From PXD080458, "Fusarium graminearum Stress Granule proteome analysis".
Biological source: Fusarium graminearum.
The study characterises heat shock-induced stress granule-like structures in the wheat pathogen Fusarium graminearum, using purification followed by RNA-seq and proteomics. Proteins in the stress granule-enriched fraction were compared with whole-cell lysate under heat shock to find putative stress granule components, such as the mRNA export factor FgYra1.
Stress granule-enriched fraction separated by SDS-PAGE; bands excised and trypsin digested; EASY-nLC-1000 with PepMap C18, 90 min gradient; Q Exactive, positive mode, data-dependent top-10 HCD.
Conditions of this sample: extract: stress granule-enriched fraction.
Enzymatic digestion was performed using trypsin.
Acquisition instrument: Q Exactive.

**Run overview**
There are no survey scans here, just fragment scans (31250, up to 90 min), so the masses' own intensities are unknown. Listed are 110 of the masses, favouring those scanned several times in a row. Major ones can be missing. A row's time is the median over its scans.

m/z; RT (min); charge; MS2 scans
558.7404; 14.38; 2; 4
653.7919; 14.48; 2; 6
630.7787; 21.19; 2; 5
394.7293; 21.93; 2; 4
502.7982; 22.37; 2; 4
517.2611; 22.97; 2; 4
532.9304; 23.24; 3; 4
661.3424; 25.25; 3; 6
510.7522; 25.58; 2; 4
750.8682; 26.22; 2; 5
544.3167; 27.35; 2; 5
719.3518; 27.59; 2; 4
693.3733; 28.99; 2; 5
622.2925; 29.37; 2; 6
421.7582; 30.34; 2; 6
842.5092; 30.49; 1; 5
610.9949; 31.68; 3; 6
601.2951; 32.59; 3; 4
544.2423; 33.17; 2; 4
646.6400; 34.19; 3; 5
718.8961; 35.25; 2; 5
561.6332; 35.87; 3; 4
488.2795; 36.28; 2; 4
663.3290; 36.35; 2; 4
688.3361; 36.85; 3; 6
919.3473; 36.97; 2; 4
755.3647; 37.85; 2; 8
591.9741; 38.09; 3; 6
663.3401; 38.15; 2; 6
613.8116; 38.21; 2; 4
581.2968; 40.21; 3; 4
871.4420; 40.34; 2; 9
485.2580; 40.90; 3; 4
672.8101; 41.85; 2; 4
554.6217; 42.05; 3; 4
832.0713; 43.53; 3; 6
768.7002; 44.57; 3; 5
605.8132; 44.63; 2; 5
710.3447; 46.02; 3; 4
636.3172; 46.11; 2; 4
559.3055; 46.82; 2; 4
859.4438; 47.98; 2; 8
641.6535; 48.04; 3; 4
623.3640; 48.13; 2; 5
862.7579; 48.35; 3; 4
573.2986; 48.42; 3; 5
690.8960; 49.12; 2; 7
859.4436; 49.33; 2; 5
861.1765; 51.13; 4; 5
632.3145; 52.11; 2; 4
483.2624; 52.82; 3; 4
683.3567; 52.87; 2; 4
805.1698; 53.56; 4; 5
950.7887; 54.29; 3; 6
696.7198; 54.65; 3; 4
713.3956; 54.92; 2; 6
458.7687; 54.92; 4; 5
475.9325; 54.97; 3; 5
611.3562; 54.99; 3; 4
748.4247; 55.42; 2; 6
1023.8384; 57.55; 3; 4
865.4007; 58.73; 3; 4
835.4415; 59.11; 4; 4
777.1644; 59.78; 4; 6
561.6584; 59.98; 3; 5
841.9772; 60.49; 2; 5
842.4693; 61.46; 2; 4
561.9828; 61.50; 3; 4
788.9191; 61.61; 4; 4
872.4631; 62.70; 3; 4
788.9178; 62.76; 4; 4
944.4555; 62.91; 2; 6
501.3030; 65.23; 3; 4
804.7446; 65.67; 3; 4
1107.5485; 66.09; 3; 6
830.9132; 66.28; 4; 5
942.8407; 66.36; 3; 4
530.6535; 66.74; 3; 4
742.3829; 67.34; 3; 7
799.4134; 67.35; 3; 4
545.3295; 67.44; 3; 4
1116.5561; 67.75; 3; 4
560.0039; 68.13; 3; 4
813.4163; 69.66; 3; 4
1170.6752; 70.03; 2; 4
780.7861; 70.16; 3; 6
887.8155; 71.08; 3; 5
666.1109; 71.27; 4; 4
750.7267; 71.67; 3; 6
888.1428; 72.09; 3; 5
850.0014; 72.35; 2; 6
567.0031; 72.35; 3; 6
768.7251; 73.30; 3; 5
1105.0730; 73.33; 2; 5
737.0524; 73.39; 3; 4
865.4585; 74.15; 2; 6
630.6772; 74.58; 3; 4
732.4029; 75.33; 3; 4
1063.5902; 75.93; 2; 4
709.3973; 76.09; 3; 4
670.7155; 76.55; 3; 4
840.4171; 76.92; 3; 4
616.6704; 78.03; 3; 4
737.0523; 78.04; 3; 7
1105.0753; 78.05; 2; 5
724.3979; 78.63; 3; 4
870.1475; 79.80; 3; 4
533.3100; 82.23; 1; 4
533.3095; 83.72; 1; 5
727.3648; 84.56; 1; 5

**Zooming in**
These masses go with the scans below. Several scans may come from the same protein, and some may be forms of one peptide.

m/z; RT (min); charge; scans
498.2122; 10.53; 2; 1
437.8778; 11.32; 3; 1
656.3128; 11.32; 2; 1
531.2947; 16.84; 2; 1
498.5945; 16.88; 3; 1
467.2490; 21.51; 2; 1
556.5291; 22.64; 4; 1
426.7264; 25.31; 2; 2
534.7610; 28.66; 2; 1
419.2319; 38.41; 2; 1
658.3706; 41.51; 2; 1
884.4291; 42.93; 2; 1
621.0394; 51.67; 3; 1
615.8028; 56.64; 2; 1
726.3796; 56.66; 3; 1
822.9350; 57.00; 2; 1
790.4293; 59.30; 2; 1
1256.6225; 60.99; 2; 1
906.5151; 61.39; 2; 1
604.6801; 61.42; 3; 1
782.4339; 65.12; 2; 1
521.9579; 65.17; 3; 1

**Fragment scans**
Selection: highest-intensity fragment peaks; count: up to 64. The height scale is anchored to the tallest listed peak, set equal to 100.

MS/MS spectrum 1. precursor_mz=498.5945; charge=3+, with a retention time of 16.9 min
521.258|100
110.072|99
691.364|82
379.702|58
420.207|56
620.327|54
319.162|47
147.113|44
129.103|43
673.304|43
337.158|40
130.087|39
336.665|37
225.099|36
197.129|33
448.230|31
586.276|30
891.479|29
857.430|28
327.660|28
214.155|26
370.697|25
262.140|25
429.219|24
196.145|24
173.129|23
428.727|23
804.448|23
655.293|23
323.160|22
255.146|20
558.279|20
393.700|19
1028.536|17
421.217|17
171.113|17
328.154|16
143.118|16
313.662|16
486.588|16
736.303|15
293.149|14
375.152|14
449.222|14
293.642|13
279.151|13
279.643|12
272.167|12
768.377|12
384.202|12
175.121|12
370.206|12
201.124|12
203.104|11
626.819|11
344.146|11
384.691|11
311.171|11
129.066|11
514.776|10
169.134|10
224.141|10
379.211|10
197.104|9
Annotation: H immonium at 110.072, y1-H2O at 129.103, y1-NH3 at 130.087, int(AV-CO) at 143.118, y1 at 147.113, int(AV) at 171.113, int(LS-CO) at 173.129, int(SH-CO) at 197.104, int(LS) at 201.124, int(TT) at 203.104, a2 at 214.155, b2-H2O at 224.141, int(SH) at 225.099, y2 at 262.140, b5-H2O++ at 293.149, b5-NH3++ at 293.642, b3-H2O at 311.171, y3 at 319.162, b6-H2O++ at 336.665, b6-NH3++ at 337.158, int(TTGD) at 375.152, b7-NH3++ at 393.700, y4 at 420.207, b8-H2O++ at 428.727, b8-NH3++ at 429.219, b4-H2O at 448.230, y10++ at 514.776, y5 at 521.258, b5-NH3 at 586.276, y6 at 620.327, y12++ at 626.819, b6-NH3 at 673.304, y7 at 691.364, y8 at 804.448, b8-NH3 at 857.430, y9 at 891.479, y10 at 1028.536
Possible peptides:
- QLSHHSIAVTTGDK: 0.99
Source protein: ADF-H domain-containing protein (FUG_LOCUS428783, A0A2H3G433, Gibberella zeae)

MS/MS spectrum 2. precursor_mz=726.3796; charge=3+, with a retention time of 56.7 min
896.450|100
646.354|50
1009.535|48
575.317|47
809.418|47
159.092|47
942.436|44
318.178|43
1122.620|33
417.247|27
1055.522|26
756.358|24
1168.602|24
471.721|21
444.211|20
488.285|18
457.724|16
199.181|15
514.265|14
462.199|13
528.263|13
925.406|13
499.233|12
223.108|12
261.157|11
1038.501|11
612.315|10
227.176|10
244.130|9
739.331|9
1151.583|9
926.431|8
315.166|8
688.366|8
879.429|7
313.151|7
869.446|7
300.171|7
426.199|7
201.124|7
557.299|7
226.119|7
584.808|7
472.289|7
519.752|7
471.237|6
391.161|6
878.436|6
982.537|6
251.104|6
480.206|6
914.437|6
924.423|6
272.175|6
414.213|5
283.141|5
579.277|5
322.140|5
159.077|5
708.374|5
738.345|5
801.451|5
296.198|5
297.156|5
Annotation: a2 at 159.077, W immonium at 159.092, int(LL-CO) at 199.181, int(IS) at 201.124, int(SY-CO) at 223.108, int(LL) at 227.176, y2-NH3 at 244.130, int(SY) at 251.104, y2 at 261.157, int(WL-CO) at 272.175, b3-H2O at 297.156, int(WL) at 300.171, int(PTN) at 313.151, b3 at 315.166, y3 at 318.178, int(SYA) at 322.140, int(NWL) at 414.213, y4 at 417.247, b4-H2O at 426.199, b4 at 444.211, b8++ at 471.721, y5 at 488.285, int(PTNW) at 499.233, b9-NH3++ at 519.752, b9++ at 528.263, y6 at 575.317, b10++ at 584.808, int(PTNWL) at 612.315, y7 at 646.354, b7-H2O at 738.345, b7-NH3 at 739.331, b7 at 756.358, y8 at 809.418, y9-H2O at 878.436, y9-NH3 at 879.429, y9 at 896.450, a8 at 914.437, b8-H2O at 924.423, b8-NH3 at 925.406, b8 at 942.436, y10 at 1009.535, b9-NH3 at 1038.501, b9 at 1055.522, y11 at 1122.620, b10-NH3 at 1151.583, b10 at 1168.602
Possible peptides:
- ADKEPTNWLLISYASAVGNK: 0.99
Source protein: ADF-H domain-containing protein (FUG_LOCUS428783, A0A2H3G433, Gibberella zeae)

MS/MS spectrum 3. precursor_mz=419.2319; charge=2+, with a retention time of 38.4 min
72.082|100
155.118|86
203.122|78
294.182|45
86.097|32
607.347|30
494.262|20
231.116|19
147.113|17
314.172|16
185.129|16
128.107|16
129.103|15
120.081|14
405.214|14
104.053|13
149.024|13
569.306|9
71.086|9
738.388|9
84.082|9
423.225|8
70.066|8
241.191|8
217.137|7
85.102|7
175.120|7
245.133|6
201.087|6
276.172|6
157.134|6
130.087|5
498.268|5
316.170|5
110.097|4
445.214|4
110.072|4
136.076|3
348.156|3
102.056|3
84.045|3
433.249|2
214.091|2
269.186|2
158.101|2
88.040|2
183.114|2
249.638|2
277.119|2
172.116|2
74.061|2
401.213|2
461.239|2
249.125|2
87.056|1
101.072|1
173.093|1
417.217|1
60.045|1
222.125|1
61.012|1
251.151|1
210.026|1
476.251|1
Annotation: V immonium at 72.082, E-H2O immonium at 84.045, K-NH3 immonium at 84.082, L/I immonium at 86.097, E immonium at 102.056, M immonium at 104.053, F immonium at 120.081, y1-H2O at 129.103, y1-NH3 at 130.087, y1 at 147.113, int(LA-CO) at 157.134, int(AE-CO) at 173.093, int(LA) at 185.129, int(AE) at 201.087, a2 at 203.122, int(ML-CO) at 217.137, b2 at 231.116, int(ML) at 245.133, int(EF-CO) at 249.125, y2-H2O at 276.172, int(EF) at 277.119, y2 at 294.182, int(LAE) at 314.172, int(MLA) at 316.170, int(AEF) at 348.156, y3-H2O at 405.214, y3 at 423.225, int(MLAE) at 445.214, int(LAEF) at 461.239, y4-H2O at 476.251, y4 at 494.262, y5 at 607.347, y6 at 738.388
Possible peptides:
- VMLAEFK: 0.99
Source protein: FAD/NAD(P)-binding domain-containing protein (MDCFG202_LOCUS50944, A0A2H3GVN7, Gibberella zeae)

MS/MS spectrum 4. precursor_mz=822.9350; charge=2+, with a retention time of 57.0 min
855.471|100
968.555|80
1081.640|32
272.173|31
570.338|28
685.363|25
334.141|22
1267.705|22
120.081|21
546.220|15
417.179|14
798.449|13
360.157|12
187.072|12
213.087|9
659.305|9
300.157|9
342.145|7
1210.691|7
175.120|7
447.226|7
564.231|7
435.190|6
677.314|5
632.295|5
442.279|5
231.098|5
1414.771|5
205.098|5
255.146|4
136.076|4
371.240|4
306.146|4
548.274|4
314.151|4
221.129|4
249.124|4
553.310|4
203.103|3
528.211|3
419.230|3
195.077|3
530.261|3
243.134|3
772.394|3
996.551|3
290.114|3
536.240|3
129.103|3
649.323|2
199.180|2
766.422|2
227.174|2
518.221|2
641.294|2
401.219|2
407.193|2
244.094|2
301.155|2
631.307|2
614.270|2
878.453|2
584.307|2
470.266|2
Annotation: F immonium at 120.081, y1 at 175.120, int(GE) at 187.072, int(IL-CO) at 199.180, a2 at 203.103, int(FG) at 205.098, b2-H2O at 213.087, int(TF-CO) at 221.129, int(IL) at 227.174, b2 at 231.098, int(EI) at 243.134, int(DQ) at 244.094, int(TF) at 249.124, y2-NH3 at 255.146, y2 at 272.173, int(GEI) at 300.157, int(TFG) at 306.146, int(FGE) at 334.141, b3-H2O at 360.157, y3 at 371.240, a4 at 407.193, b4-H2O at 417.179, y8-H2O++ at 419.230, b4 at 435.190, y4 at 442.279, int(FGEI) at 447.226, a5 at 536.240, b5-H2O at 546.220, y5-NH3 at 553.310, b5 at 564.231, y5 at 570.338, a6 at 649.323, b6-H2O at 659.305, b6 at 677.314, y6 at 685.363, b7-H2O at 772.394, y7 at 798.449, y8 at 855.471, y9 at 968.555, y10 at 1081.640, y11 at 1210.691, y12 at 1267.705, y13 at 1414.771
Possible peptides:
- ETFGEILGIDQAVPR: 0.99
Source protein: FAD/NAD(P)-binding domain-containing protein (MDCFG202_LOCUS50944, A0A2H3GVN7, Gibberella zeae)

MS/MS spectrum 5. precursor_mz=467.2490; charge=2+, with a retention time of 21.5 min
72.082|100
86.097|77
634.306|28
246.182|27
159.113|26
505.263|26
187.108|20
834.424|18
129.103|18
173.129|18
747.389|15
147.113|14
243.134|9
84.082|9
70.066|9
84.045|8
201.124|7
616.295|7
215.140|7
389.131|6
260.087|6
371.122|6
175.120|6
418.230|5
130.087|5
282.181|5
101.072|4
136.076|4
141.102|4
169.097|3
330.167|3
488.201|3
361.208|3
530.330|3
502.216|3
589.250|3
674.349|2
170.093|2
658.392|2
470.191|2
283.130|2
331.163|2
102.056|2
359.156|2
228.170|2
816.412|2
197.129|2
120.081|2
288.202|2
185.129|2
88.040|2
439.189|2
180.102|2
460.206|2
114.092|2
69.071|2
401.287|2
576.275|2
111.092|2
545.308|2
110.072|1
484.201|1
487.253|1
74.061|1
Annotation: V immonium at 72.082, E-H2O immonium at 84.045, K-NH3 immonium at 84.082, L/I immonium at 86.097, D immonium at 88.040, E immonium at 102.056, y1-H2O at 129.103, y1-NH3 at 130.087, y1 at 147.113, a2 at 159.113, b2-H2O at 169.097, int(SI-CO) at 173.129, b2 at 187.108, int(SI) at 201.124, int(IE-CO) at 215.140, y2-H2O at 228.170, int(IE) at 243.134, y2 at 246.182, int(SGD) at 260.087, b3-H2O at 282.181, int(SIE) at 330.167, int(SGDV) at 359.156, y3 at 361.208, int(ESGD) at 389.131, y4 at 418.230, y5-H2O at 487.253, y5 at 505.263, y6-H2O at 616.295, y6 at 634.306, y7 at 747.389, y8-H2O at 816.412, y8 at 834.424
Possible peptides:
- VSIESGDVK: 0.99
Source protein: ADF-H domain-containing protein (FUG_LOCUS428783, A0A2H3G433, Gibberella zeae)

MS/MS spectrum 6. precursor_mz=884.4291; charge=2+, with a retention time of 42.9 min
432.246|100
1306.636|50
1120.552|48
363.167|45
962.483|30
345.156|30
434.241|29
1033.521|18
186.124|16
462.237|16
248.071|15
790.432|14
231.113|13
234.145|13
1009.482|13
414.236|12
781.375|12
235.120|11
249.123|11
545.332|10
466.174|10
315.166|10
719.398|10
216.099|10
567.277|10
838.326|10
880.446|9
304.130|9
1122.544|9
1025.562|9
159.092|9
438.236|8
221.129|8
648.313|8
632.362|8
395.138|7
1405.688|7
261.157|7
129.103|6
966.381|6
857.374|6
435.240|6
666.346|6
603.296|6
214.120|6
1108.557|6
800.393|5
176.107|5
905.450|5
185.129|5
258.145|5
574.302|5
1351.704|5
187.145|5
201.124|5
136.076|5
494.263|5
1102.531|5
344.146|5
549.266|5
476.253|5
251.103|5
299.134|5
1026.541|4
Annotation: y1-H2O at 129.103, W immonium at 159.092, int(NV-CO) at 186.124, int(SL) at 201.124, int(NV) at 214.120, int(TN) at 216.099, a2 at 221.129, b2-H2O at 231.113, y2 at 234.145, b2 at 249.123, int(TNV) at 315.166, b3-H2O at 345.156, b3 at 363.167, y4-H2O at 414.236, y4 at 432.246, a4 at 434.241, b4 at 462.237, y5 at 545.332, y6 at 632.362, b5 at 648.313, y7 at 719.398, y8 at 790.432, y9 at 905.450, y10 at 962.483, y11 at 1033.521, y12-H2O at 1102.531, y12 at 1120.552, y13 at 1306.636, y14 at 1405.688
Possible peptides:
- FTNVWSAGDASSLPTSK: 0.99
Source protein: FAD/NAD(P)-binding domain-containing protein (MDCFG202_LOCUS50944, A0A2H3GVN7, Gibberella zeae)
Probably co-isolated: SC[Carbamidomethyl]FAIPHTEEEDQVEVDVEYQK (3+, m/z 884.73): b2 at 248.071, b3 at 395.138, y3 at 438.236, b4 at 466.174, y4 at 567.277, y5 at 666.346, y6 at 781.375, y7 at 880.446, y8 at 1009.482, y9 at 1108.557

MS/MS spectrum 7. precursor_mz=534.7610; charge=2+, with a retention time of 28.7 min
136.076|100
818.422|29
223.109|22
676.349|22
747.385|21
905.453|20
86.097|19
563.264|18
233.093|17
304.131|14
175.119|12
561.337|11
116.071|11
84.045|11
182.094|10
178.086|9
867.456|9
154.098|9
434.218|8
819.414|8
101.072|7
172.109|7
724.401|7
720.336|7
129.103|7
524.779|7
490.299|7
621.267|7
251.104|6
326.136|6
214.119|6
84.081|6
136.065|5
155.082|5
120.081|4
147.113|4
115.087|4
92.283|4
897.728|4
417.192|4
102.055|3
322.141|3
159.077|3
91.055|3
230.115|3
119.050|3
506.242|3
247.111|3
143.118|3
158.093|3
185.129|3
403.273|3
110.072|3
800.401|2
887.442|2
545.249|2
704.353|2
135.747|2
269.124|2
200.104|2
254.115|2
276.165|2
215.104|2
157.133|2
Annotation: E-H2O immonium at 84.045, L/I immonium at 86.097, Q immonium at 101.072, E immonium at 102.055, Y immonium at 136.076, int(AL-CO) at 157.133, y1-NH3 at 158.093, int(SA) at 159.077, y1 at 175.119, int(AL) at 185.129, a2 at 223.109, int(SAA) at 230.115, b2-H2O at 233.093, b2 at 251.104, b3-H2O at 304.131, b3 at 322.141, y3-NH3 at 417.192, y3 at 434.218, y4-H2O at 545.249, y4 at 563.264, y5 at 676.349, y6 at 747.385, y7 at 818.422, y8-H2O at 887.442, y8 at 905.453
Possible peptides:
- YSAALEQMR: 0.99
Source protein: FAD/NAD(P)-binding domain-containing protein (MDCFG202_LOCUS50944, A0A2H3GVN7, Gibberella zeae)

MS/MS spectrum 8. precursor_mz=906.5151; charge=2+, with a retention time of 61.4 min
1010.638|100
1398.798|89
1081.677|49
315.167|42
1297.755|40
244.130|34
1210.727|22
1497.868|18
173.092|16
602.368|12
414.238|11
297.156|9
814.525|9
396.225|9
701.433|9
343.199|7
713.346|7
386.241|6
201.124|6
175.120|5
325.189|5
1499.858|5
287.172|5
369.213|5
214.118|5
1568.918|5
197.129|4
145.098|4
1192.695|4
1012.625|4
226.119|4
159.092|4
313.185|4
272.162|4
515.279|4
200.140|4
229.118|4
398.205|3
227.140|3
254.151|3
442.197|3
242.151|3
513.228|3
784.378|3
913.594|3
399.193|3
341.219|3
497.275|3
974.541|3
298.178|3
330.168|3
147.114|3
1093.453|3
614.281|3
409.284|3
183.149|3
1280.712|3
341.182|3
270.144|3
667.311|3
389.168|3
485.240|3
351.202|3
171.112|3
Annotation: a2 at 145.098, int(AV) at 171.112, b2 at 173.092, y1 at 175.120, int(PV) at 197.129, int(VT) at 201.124, int(AAA) at 214.118, b3-H2O at 226.119, int(AAV) at 242.151, b3 at 244.130, int(AVT-H2O) at 254.151, int(AVT) at 272.162, a4 at 287.172, b4-H2O at 297.156, b4 at 315.167, int(NLL) at 341.219, int(AAVT) at 343.199, a5 at 386.241, int(TSEA) at 389.168, b5-H2O at 396.225, int(PVLV) at 409.284, b5 at 414.238, b6-H2O at 497.275, b6 at 515.279, y5 at 602.368, y6 at 701.433, b8-H2O at 713.346, b9-H2O at 784.378, y7 at 814.525, y8 at 913.594, y9 at 1010.638, y10 at 1081.677, y11 at 1210.727, y12-NH3 at 1280.712, y12 at 1297.755, y13 at 1398.798, y14 at 1497.868, y15 at 1568.918
Possible peptides:
- TAAAVTSEAPVLVSNLLR: 0.99
Source protein: FAD/NAD(P)-binding domain-containing protein (MDCFG202_LOCUS50944, A0A2H3GVN7, Gibberella zeae)

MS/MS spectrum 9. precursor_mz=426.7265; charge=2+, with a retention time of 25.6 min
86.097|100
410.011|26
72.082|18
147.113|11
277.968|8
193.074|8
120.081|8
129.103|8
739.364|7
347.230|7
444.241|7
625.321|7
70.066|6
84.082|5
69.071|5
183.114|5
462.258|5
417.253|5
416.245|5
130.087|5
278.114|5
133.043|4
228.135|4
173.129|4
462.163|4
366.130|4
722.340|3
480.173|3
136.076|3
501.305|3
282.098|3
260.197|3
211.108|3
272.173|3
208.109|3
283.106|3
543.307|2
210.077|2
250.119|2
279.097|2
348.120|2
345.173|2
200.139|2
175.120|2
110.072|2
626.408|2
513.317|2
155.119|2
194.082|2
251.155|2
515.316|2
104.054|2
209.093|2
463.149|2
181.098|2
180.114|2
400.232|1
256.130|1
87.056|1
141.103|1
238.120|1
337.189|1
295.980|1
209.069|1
Annotation: K-NH3 immonium at 84.082, L/I immonium at 86.097, N immonium at 87.056, y1-H2O at 129.103, y1-NH3 at 130.087, Y immonium at 136.076, y1 at 147.113, a2 at 200.139, b2-NH3 at 211.108, b2 at 228.135, int(NY-CO) at 250.119, y2 at 260.197, int(NY) at 278.114, int(YD) at 279.097, y3 at 347.230, int(YDS-H2O) at 348.120, int(YDS) at 366.130, y4 at 462.258, int(NYDS) at 480.173, y5 at 625.321, y6-NH3 at 722.340, y6 at 739.364
Possible peptides:
- INYDSIK: 0.99
Source protein: FAD/NAD(P)-binding domain-containing protein (MDCFG202_LOCUS50944, A0A2H3GVN7, Gibberella zeae)

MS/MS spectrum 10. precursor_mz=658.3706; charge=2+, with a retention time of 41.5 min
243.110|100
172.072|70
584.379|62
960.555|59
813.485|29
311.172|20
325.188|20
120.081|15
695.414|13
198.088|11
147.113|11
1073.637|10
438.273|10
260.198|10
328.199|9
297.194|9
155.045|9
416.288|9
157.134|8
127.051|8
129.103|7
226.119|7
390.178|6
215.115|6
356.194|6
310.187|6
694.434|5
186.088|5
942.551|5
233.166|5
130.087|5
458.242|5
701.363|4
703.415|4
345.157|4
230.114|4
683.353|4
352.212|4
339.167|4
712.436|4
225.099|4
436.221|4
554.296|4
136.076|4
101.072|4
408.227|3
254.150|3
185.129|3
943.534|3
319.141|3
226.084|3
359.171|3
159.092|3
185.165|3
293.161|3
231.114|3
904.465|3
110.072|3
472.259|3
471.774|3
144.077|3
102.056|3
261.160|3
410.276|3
Annotation: Q immonium at 101.072, F immonium at 120.081, y1-H2O at 129.103, y1-NH3 at 130.087, a2 at 144.077, y1 at 147.113, b2-NH3 at 155.045, int(AI-CO) at 157.134, b2 at 172.072, int(AI) at 185.129, int(NA) at 186.088, a3 at 215.115, b3-H2O at 225.099, b3-NH3 at 226.084, int(QP) at 226.119, int(TQ) at 230.114, int(IF-CO) at 233.166, b3 at 243.110, y2 at 260.198, int(IF) at 261.160, int(PAGV) at 325.188, a4 at 328.199, b4-NH3 at 339.167, b4 at 356.194, y4 at 416.288, int(PAGVI) at 438.273, y9-H2O++ at 471.774, y6 at 584.379, y7-NH3 at 695.414, y7 at 712.436, y8 at 813.485, y9-H2O at 942.551, y9-NH3 at 943.534, y9 at 960.555, y10 at 1073.637
Possible peptides:
- GNAIFTQPAGVIK: 0.99
Source protein: FAD/NAD(P)-binding domain-containing protein (MDCFG202_LOCUS50944, A0A2H3GVN7, Gibberella zeae)

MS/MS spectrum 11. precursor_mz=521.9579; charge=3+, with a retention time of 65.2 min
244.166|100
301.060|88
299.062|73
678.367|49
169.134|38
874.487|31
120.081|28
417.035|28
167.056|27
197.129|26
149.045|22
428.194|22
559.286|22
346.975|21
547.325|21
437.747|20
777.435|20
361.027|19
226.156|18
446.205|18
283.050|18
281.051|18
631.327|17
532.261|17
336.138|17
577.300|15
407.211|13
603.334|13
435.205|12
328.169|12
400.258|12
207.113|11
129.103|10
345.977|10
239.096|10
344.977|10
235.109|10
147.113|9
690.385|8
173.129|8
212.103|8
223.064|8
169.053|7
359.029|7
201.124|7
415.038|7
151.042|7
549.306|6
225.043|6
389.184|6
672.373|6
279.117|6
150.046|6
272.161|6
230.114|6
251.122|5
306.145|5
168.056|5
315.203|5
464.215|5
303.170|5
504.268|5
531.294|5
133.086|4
Annotation: F immonium at 120.081, y1-H2O at 129.103, y1 at 147.113, a2 at 173.129, b2 at 201.124, int(ATG-H2O) at 212.103, y2-H2O at 226.156, int(ATG) at 230.114, y2 at 244.166, int(TGL) at 272.161, int(SFA) at 306.145, int(PVM) at 328.169, int(MFG) at 336.138, y4 at 400.258, int(VMFG) at 435.205, y8++ at 437.747, int(PVMFG) at 532.261, y5 at 547.325, a6 at 549.306, b6-H2O at 559.286, b6 at 577.300, int(PVMFGV) at 631.327, b7-H2O at 672.373, y6 at 678.367, b7 at 690.385, y7 at 777.435, y8 at 874.487
Possible peptides:
- ISFATGLPVMFGVPK: 0.99
Source protein: FAD/NAD(P)-binding domain-containing protein (MDCFG202_LOCUS50944, A0A2H3GVN7, Gibberella zeae)

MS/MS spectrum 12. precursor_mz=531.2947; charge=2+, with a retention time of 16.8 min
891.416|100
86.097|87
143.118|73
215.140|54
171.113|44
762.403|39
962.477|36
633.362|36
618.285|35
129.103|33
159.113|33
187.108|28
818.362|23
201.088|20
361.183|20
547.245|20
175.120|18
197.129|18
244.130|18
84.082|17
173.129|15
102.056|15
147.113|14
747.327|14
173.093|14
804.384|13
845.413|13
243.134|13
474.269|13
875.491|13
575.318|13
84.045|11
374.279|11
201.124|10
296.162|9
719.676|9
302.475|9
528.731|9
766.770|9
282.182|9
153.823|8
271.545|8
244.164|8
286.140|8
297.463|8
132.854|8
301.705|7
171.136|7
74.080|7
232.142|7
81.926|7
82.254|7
Compared with scan 5, this peptide measures about 128.09 Da heavier. The peaks in common include scan 5's b2 and y1. Shifted by that mass: that scan's y2 to 374.279 (y3 here), y5 to 633.362 (y6 here), y6 to 762.403 (y7 here), y7 to 875.491 (y8 here).
Annotation: E-H2O immonium at 84.045, K-NH3 immonium at 84.082, L/I immonium at 86.097, E immonium at 102.056, y1-H2O at 129.103, y1 at 147.113, a2 at 159.113, b2 at 187.108, b3-H2O at 282.182, y3 at 374.279, y6 at 633.362, y7 at 762.403, y8 at 875.491
Possible peptides:
- VSIESGDVKK: 0.85
- something unlisted: 0.15
Source protein: ADF-H domain-containing protein (FUG_LOCUS428783, A0A2H3G433, Gibberella zeae)

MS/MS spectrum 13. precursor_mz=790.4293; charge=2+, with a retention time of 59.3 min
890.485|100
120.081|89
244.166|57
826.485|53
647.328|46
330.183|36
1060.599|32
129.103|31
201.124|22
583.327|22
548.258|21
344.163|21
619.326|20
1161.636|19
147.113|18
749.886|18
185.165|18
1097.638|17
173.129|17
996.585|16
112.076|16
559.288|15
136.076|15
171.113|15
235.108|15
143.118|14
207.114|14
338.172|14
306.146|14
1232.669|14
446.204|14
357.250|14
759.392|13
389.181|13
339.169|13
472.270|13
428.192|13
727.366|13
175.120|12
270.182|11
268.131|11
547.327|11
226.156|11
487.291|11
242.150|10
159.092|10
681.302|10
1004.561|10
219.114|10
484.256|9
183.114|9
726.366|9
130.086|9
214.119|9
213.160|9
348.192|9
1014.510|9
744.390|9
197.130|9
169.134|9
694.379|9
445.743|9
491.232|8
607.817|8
Against scan 11, this peptide measures about 15.99 Da heavier. Shared peaks include scan 11's b2, y1, y2 and y5. Moved by the same mass, divided by the ion's charge: that scan's y8 to 890.485, y8++ to 445.743.
Annotation: F immonium at 120.081, y1-H2O at 129.103, y1-NH3 at 130.086, y1 at 147.113, a2 at 173.129, b2-H2O at 183.114, b2 at 201.124, y2-H2O at 226.156, y2 at 244.166, int(SFA) at 306.146, b3-H2O at 330.183, int(PVM[Oxidation]) at 344.163, b3 at 348.192, y8++ at 445.743, int(PVM[Oxidation]F) at 491.232, y5 at 547.327, int(PVM[Oxidation]FG) at 548.258, b6-H2O at 559.288, y8-CH4SO at 826.485, y8 at 890.485, y10-CH4SO at 996.585, y10 at 1060.599, y11-CH4SO at 1097.638, y11 at 1161.636, y12 at 1232.669
Possible peptides:
- ISFATGLPVM[Oxidation]FGVPK: 0.99
Source protein: FAD/NAD(P)-binding domain-containing protein (MDCFG202_LOCUS50944, A0A2H3GVN7, Gibberella zeae)

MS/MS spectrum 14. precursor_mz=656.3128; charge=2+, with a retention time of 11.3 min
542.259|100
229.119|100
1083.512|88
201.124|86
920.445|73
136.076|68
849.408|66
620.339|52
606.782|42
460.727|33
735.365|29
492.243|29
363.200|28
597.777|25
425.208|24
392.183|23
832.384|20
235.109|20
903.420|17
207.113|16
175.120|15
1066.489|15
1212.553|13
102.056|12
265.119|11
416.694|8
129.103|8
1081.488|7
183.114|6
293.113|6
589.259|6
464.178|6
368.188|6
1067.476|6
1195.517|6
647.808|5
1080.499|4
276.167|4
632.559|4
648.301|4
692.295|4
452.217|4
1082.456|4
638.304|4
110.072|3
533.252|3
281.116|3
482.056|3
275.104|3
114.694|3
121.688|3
Annotation: E immonium at 102.056, Y immonium at 136.076, y1 at 175.120, a2 at 201.124, int(YA-CO) at 207.113, b2 at 229.119, int(YA) at 235.109, int(EY-CO) at 265.119, int(EY-H2O) at 275.104, y2 at 276.167, int(EY) at 293.113, y3 at 363.200, y6++ at 368.188, b3 at 392.183, y7-NH3++ at 416.694, y7++ at 425.208, y8-NH3++ at 452.217, y8++ at 460.727, int(YAND) at 464.178, y4 at 492.243, y9-H2O++ at 533.252, y9++ at 542.259, y10-H2O++ at 597.777, y10++ at 606.782, y5 at 620.339, prec-NH3++ at 647.808, b6 at 692.295, y6 at 735.365, y7-NH3 at 832.384, y7 at 849.408, y8-NH3 at 903.420, y8 at 920.445, y9-NH3 at 1066.489, y9 at 1083.512, y10-NH3 at 1195.517, y10 at 1212.553
Possible peptides:
- VEYANDKESTR: 0.99
Source protein: ADF-H domain-containing protein (FUG_LOCUS428783, A0A2H3G433, Gibberella zeae)

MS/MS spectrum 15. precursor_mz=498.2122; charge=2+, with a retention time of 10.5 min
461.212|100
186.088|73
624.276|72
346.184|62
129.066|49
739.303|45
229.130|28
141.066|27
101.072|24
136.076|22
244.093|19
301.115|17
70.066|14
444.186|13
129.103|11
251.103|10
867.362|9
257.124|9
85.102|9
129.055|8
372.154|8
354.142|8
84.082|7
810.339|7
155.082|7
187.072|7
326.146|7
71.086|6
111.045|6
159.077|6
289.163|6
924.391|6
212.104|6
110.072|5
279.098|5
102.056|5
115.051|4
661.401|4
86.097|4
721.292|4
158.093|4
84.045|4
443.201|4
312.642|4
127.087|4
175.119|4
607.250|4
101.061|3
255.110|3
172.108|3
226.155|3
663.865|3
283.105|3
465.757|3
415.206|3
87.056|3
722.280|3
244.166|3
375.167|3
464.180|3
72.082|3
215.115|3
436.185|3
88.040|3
Annotation: int(GG-CO) at 87.056, D immonium at 88.040, a2 at 101.072, int(GG) at 115.051, b2 at 129.066, Y immonium at 136.076, a3 at 158.093, int(AD-CO) at 159.077, b3 at 186.088, int(AD) at 187.072, y2-NH3 at 215.115, a4 at 229.130, int(GAD) at 244.093, int(DY-CO) at 251.103, b4 at 257.124, int(DY) at 279.098, y3 at 289.163, int(GGAD) at 301.115, y6++ at 312.642, y4 at 346.184, b5-H2O at 354.142, b5 at 372.154, y5-NH3 at 444.186, y5 at 461.212, y6-NH3 at 607.250, y6 at 624.276, y7-H2O at 721.292, y7-NH3 at 722.280, y7 at 739.303, y8 at 810.339, y9 at 867.362, y10 at 924.391
Possible peptides:
- AGGADYN[Deamidated]GGRG: 0.99
Source protein: ADF-H domain-containing protein (FUG_LOCUS428783, A0A2H3G433, Gibberella zeae)

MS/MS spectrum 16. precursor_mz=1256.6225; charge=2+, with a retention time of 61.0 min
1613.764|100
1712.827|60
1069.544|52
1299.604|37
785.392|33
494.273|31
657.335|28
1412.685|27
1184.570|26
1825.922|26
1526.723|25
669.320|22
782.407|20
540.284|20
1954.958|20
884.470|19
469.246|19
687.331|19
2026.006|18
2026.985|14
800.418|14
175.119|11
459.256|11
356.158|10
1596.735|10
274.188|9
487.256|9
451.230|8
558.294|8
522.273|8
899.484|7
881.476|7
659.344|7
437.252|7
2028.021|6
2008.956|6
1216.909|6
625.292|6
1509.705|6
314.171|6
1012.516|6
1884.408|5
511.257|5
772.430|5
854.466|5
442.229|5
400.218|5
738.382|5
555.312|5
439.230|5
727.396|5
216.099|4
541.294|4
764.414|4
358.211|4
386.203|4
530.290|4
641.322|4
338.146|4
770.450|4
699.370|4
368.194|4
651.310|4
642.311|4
Annotation: y1 at 175.119, int(GTG) at 216.099, y2 at 274.188, int(LAE) at 314.171, b5-H2O at 356.158, y3 at 437.252, a6 at 459.256, b6-H2O at 469.246, b6 at 487.256, y4 at 494.273, b7-H2O at 540.284, b7 at 558.294, y5 at 657.335, b8-H2O at 669.320, b8 at 687.331, b9-H2O at 782.407, y6 at 785.392, b9 at 800.418, b10-H2O at 881.476, y7 at 884.470, b10 at 899.484, y8 at 1012.516, y9 at 1069.544, y10 at 1184.570, y11 at 1299.604, y12 at 1412.685, y13-NH3 at 1509.705, y13 at 1526.723, y14-NH3 at 1596.735, y14 at 1613.764, y15 at 1712.827, y16 at 1825.922, y17 at 1954.958, y18-NH3 at 2008.956, y18 at 2026.006
Possible peptides:
- TGTGGLAELVSNLDDGQVQYGYVR: 0.99
Source protein: ADF-H domain-containing protein (FUG_LOCUS428783, A0A2H3G433, Gibberella zeae)

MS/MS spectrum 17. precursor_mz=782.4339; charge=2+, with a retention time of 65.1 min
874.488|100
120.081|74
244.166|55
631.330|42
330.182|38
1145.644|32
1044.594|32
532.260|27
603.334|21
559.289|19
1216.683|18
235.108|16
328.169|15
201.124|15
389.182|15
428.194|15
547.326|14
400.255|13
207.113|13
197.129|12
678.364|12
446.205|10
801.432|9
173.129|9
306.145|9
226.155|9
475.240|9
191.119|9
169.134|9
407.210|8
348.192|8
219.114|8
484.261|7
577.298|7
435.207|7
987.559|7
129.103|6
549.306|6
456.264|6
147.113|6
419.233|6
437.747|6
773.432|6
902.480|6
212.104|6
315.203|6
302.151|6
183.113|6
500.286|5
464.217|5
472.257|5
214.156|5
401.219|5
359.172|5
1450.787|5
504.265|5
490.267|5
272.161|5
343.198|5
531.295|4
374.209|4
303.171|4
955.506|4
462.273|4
The same neutral mass as scan 11, at another charge and at about the same time. Recurring here: scan 11's b6, y1, y2, y4, y5, y6, y8 and y8++.
Annotation: F immonium at 120.081, y1-H2O at 129.103, y1 at 147.113, int(PV-CO) at 169.134, a2 at 173.129, b2-H2O at 183.113, int(FA-CO) at 191.119, int(PV) at 197.129, b2 at 201.124, int(SF-CO) at 207.113, int(FA) at 219.114, y2-H2O at 226.155, int(SF) at 235.108, y2 at 244.166, int(TGL) at 272.161, int(SFA) at 306.145, int(PVM) at 328.169, b3-H2O at 330.182, int(ATGL) at 343.198, b3 at 348.192, y4 at 400.255, b4-H2O at 401.219, b4 at 419.233, int(VMFG) at 435.207, y8++ at 437.747, int(PVMF) at 475.240, int(PVMFG) at 532.260, y5 at 547.326, a6 at 549.306, b6-H2O at 559.289, b6 at 577.298, int(PVMFGV) at 631.330, y6 at 678.364, prec-H2O++ at 773.432, y8 at 874.488, y9 at 987.559, y10 at 1044.594, y11 at 1145.644, y12 at 1216.683, y14 at 1450.787
Possible peptides:
- ISFATGLPVMFGVPK: 0.99
Source protein: FAD/NAD(P)-binding domain-containing protein (MDCFG202_LOCUS50944, A0A2H3GVN7, Gibberella zeae)

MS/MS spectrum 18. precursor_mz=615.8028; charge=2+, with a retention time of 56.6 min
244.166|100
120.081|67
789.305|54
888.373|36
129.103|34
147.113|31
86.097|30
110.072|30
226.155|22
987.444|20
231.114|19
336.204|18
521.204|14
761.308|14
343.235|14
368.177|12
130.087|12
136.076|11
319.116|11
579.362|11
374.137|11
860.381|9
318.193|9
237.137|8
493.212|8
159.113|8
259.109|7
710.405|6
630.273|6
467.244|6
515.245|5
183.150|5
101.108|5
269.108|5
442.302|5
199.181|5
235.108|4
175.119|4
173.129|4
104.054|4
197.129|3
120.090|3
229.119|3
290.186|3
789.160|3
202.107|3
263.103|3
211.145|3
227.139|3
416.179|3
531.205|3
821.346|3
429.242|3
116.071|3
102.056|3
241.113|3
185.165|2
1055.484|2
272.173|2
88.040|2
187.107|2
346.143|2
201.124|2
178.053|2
Annotation: D immonium at 88.040, K immonium at 101.108, M immonium at 104.054, H immonium at 110.072, F immonium at 120.081, y1-H2O at 129.103, y1-NH3 at 130.087, y1 at 147.113, int(VP) at 197.129, y2-H2O at 226.155, y2-NH3 at 227.139, a2 at 231.114, int(FD-CO) at 235.108, int(HV) at 237.137, int(MH-CO) at 241.113, y2 at 244.166, b2 at 259.109, int(FD) at 263.103, int(MH) at 269.108, y5++ at 290.186, int(HVV) at 336.204, y3 at 343.235, a3 at 346.143, int(MHV) at 368.177, b3 at 374.137, int(FMH) at 416.179, y7++ at 429.242, y4 at 442.302, int(MHVV) at 467.244, a4 at 493.212, int(FMHV) at 515.245, b4 at 521.204, int(DFMH) at 531.205, y5 at 579.362, y6 at 710.405, a6 at 761.308, b6 at 789.305, a7 at 860.381, b7 at 888.373, b8 at 987.444
Possible peptides:
- [Gln->pyro-Glu]-QFDFMHVVPK: 0.99
Source protein: FAD/NAD(P)-binding domain-containing protein (MDCFG202_LOCUS50944, A0A2H3GVN7, Gibberella zeae)

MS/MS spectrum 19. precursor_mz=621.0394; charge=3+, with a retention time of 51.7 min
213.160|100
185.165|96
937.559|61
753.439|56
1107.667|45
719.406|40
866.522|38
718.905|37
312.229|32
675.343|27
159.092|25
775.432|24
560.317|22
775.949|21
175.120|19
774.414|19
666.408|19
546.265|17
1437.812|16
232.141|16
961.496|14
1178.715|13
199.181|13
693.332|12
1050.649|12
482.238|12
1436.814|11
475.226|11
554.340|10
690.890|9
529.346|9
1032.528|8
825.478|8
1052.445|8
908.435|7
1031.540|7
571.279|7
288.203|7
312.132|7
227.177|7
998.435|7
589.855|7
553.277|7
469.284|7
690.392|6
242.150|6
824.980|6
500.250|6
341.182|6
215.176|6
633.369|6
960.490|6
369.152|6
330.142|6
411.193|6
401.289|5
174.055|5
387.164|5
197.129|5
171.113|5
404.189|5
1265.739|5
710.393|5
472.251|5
Annotation: int(IG) at 171.113, y1 at 175.120, a2 at 185.165, int(LL-CO) at 199.181, b2 at 213.160, int(LL) at 227.177, y2 at 288.203, b3 at 312.229, y3 at 401.289, y8++ at 469.284, y4 at 529.346, y10++ at 554.340, y11++ at 589.855, y12++ at 633.369, y5 at 666.408, y14++ at 690.392, y14++ 13C at 690.890, y15-NH3++ at 710.393, y15++ at 718.905, y15++ 13C at 719.406, y6 at 753.439, y17++ at 824.980, y17++ 13C at 825.478, y7 at 866.522, y8 at 937.559, y9 at 1050.649, y10 at 1107.667, y11 at 1178.715, y12 at 1265.739, y15 at 1436.814, y15 13C at 1437.812
Possible peptides:
- IVVIGGGSAGLAISHQLLR: 0.99
Source protein: FAD/NAD(P)-binding domain-containing protein (MDCFG202_LOCUS50944, A0A2H3GVN7, Gibberella zeae)
Probably co-isolated: QIADAVTQAWVDGQSLR (3+, m/z 619.99): b2 at 242.150, y5 at 560.317, y6 at 675.343, y7 at 774.414, y8 at 960.490

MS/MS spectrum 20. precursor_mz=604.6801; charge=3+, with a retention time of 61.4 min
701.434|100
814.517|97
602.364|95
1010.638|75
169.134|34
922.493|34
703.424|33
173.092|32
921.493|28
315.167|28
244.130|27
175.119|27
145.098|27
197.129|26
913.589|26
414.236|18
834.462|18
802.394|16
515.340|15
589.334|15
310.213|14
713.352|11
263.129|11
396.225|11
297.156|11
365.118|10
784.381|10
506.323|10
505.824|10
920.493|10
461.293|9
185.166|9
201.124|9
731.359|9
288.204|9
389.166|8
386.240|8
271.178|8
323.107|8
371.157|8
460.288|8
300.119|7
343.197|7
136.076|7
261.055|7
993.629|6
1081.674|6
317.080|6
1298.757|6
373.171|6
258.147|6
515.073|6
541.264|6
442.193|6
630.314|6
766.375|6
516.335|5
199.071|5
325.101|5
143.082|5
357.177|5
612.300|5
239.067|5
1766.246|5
Same neutral mass as scan 8, at another charge and at about the same time. Shared peaks include scan 8's b5, y1, y5, y6, y7, y8, y9 and y10.
Annotation: int(AA) at 143.082, a2 at 145.098, int(PV-CO) at 169.134, b2 at 173.092, y1 at 175.119, int(PV) at 197.129, int(VT) at 201.124, b3 at 244.130, y2-NH3 at 271.178, y2 at 288.204, b4-H2O at 297.156, int(PVL) at 310.213, b4 at 315.167, int(AAVT) at 343.197, a5 at 386.240, int(TSEA) at 389.166, b5-H2O at 396.225, b5 at 414.236, y9++ at 505.824, y9++ 13C at 506.323, y5 at 602.364, y6 at 701.434, b8-H2O at 713.352, b8 at 731.359, b9-H2O at 784.381, b9 at 802.394, y7 at 814.517, y8 at 913.589, y9 at 1010.638, y10 at 1081.674
Possible peptides:
- TAAAVTSEAPVLVSNLLR: 0.99
Source protein: FAD/NAD(P)-binding domain-containing protein (MDCFG202_LOCUS50944, A0A2H3GVN7, Gibberella zeae)

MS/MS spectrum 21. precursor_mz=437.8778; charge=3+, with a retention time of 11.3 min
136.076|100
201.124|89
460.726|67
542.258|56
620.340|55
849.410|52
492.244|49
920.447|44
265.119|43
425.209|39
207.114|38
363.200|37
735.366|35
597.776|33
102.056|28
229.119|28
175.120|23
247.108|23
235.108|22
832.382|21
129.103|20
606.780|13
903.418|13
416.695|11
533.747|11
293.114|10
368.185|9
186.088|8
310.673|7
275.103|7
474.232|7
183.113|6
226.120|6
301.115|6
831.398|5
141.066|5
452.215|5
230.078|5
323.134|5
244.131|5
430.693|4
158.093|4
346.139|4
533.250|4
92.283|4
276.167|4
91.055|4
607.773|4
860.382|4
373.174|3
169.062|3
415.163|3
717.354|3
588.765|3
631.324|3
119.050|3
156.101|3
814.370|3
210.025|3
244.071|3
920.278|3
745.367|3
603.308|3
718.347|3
The same neutral mass as scan 14, at another charge and at about the same time. The peaks in common include that scan's y6, y6++, y7, y7++, y8, y8++, y9++ and y10++.
Annotation: E immonium at 102.056, Y immonium at 136.076, y1-NH3 at 158.093, y1 at 175.120, int(AN) at 186.088, a2 at 201.124, int(YA-CO) at 207.114, b2 at 229.119, int(ND) at 230.078, int(YA) at 235.108, int(DK) at 244.131, int(EY-CO) at 265.119, int(EY-H2O) at 275.103, y2 at 276.167, int(EY) at 293.114, int(AND) at 301.115, y5++ at 310.673, y3 at 363.200, y6++ at 368.185, int(DKE) at 373.174, y7-NH3++ at 416.695, y7++ at 425.209, y8-NH3++ at 452.215, y8++ at 460.726, y4-H2O at 474.232, y4 at 492.244, y9-H2O++ at 533.250, y9-NH3++ at 533.747, y9++ at 542.258, y10-H2O++ at 597.776, y5-NH3 at 603.308, y10++ at 606.780, y5 at 620.340, y6-H2O at 717.354, y6 at 735.366, y7-H2O at 831.398, y7-NH3 at 832.382, y7 at 849.410, y8-NH3 at 903.418, y8 at 920.447
Possible peptides:
- VEYANDKESTR: 0.99
Source protein: ADF-H domain-containing protein (FUG_LOCUS428783, A0A2H3G433, Gibberella zeae)

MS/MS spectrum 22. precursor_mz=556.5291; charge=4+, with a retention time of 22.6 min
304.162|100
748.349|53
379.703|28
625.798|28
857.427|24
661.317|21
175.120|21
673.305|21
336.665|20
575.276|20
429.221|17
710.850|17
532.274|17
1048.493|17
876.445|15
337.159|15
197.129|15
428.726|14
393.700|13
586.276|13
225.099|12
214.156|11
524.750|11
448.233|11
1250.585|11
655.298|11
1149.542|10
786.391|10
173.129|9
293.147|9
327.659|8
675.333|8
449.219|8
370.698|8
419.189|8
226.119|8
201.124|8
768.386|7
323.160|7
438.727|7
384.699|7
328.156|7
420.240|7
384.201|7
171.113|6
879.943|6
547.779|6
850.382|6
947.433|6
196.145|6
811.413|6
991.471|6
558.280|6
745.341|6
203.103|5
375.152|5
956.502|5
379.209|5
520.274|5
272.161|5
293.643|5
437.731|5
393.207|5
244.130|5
Compared with scan 1, the neutral mass is about 729.33 Da heavier. Moved by the same mass: that scan's y1 to 876.445 (y7 here), y2 to 991.471 (y8 here), y3 to 1048.493 (y9 here), y4 to 1149.542 (y10 here), y5 to 1250.585 (y11 here).
Annotation: int(AV) at 171.113, int(LS-CO) at 173.129, y1 at 175.120, int(LS) at 201.124, int(TT) at 203.103, a2 at 214.156, int(SH) at 225.099, int(DK) at 244.130, int(SIA) at 272.161, b5-H2O++ at 293.147, b5-NH3++ at 293.643, y2 at 304.162, b6-H2O++ at 336.665, b6-NH3++ at 337.159, int(TTGD) at 375.152, b7-H2O++ at 393.207, b7-NH3++ at 393.700, y3 at 419.189, b8-H2O++ at 428.726, b8-NH3++ at 429.221, b8++ at 437.731, y7++ at 438.727, b4-H2O at 448.233, b4-NH3 at 449.219, y9++ at 524.750, y4 at 532.274, y10++ at 575.276, b5-NH3 at 586.276, y11++ at 625.798, y5 at 661.317, b6-NH3 at 673.305, y12++ at 675.333, y13++ at 710.850, y6 at 748.349, b7-NH3 at 786.391, b8-NH3 at 857.427, y7 at 876.445, b9-NH3 at 956.502, y8 at 991.471, y9 at 1048.493, y10 at 1149.542, y11 at 1250.585
Possible peptides:
- QLSHHSIAVTTGDKSELDER: 0.99
Source protein: ADF-H domain-containing protein (FUG_LOCUS428783, A0A2H3G433, Gibberella zeae)

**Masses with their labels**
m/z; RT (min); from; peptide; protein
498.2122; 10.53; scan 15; AGGADYN[Deamidated]GGRG; ADF-H domain-containing protein (A0A2H3G433)
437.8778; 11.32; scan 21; VEYANDKESTR; ADF-H domain-containing protein (A0A2H3G433)
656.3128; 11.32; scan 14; VEYANDKESTR; ADF-H domain-containing protein (A0A2H3G433)
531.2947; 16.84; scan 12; VSIESGDVKK; ADF-H domain-containing protein (A0A2H3G433)
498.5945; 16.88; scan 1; QLSHHSIAVTTGDK; ADF-H domain-containing protein (A0A2H3G433)
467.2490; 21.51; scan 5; VSIESGDVK; ADF-H domain-containing protein (A0A2H3G433)
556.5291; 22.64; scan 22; QLSHHSIAVTTGDKSELDER; ADF-H domain-containing protein (A0A2H3G433)
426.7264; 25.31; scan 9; INYDSIK; FAD/NAD(P)-binding domain-containing protein (A0A2H3GVN7)
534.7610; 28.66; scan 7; YSAALEQMR; FAD/NAD(P)-binding domain-containing protein (A0A2H3GVN7)
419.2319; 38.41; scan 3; VMLAEFK; FAD/NAD(P)-binding domain-containing protein (A0A2H3GVN7)
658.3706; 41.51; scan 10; GNAIFTQPAGVIK; FAD/NAD(P)-binding domain-containing protein (A0A2H3GVN7)
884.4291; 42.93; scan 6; FTNVWSAGDASSLPTSK; FAD/NAD(P)-binding domain-containing protein (A0A2H3GVN7)
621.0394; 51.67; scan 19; IVVIGGGSAGLAISHQLLR; FAD/NAD(P)-binding domain-containing protein (A0A2H3GVN7)
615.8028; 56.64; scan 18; [Gln->pyro-Glu]-QFDFMHVVPK; FAD/NAD(P)-binding domain-containing protein (A0A2H3GVN7)
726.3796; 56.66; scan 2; ADKEPTNWLLISYASAVGNK; ADF-H domain-containing protein (A0A2H3G433)
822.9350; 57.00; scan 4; ETFGEILGIDQAVPR; FAD/NAD(P)-binding domain-containing protein (A0A2H3GVN7)
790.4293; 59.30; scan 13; ISFATGLPVM[Oxidation]FGVPK; FAD/NAD(P)-binding domain-containing protein (A0A2H3GVN7)
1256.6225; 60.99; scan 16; TGTGGLAELVSNLDDGQVQYGYVR; ADF-H domain-containing protein (A0A2H3G433)
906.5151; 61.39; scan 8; TAAAVTSEAPVLVSNLLR; FAD/NAD(P)-binding domain-containing protein (A0A2H3GVN7)
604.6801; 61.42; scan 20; TAAAVTSEAPVLVSNLLR; FAD/NAD(P)-binding domain-containing protein (A0A2H3GVN7)
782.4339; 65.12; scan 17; ISFATGLPVMFGVPK; FAD/NAD(P)-binding domain-containing protein (A0A2H3GVN7)
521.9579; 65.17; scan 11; ISFATGLPVMFGVPK; FAD/NAD(P)-binding domain-containing protein (A0A2H3GVN7)

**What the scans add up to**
- Scans 1, 2, 5, 12, 14, 15, 16, 21 and 22: 8 peptides of ADF-H domain-containing protein (FUG_LOCUS428783, A0A2H3G433, Gibberella zeae). These scans cover residues 18-37, 43-77, 98-127 and 136-146 of its 146 residues.
- Scans 3, 4, 6, 7, 8, 9, 10, 11, 13, 17, 18, 19 and 20: 10 peptides of FAD/NAD(P)-binding domain-containing protein (MDCFG202_LOCUS50944, A0A2H3GVN7, Gibberella zeae). These scans cover residues 37-55, 142-148, 183-195, 229-252, 287-296, 327-361, 387-393 and 400-414 of its 446 residues.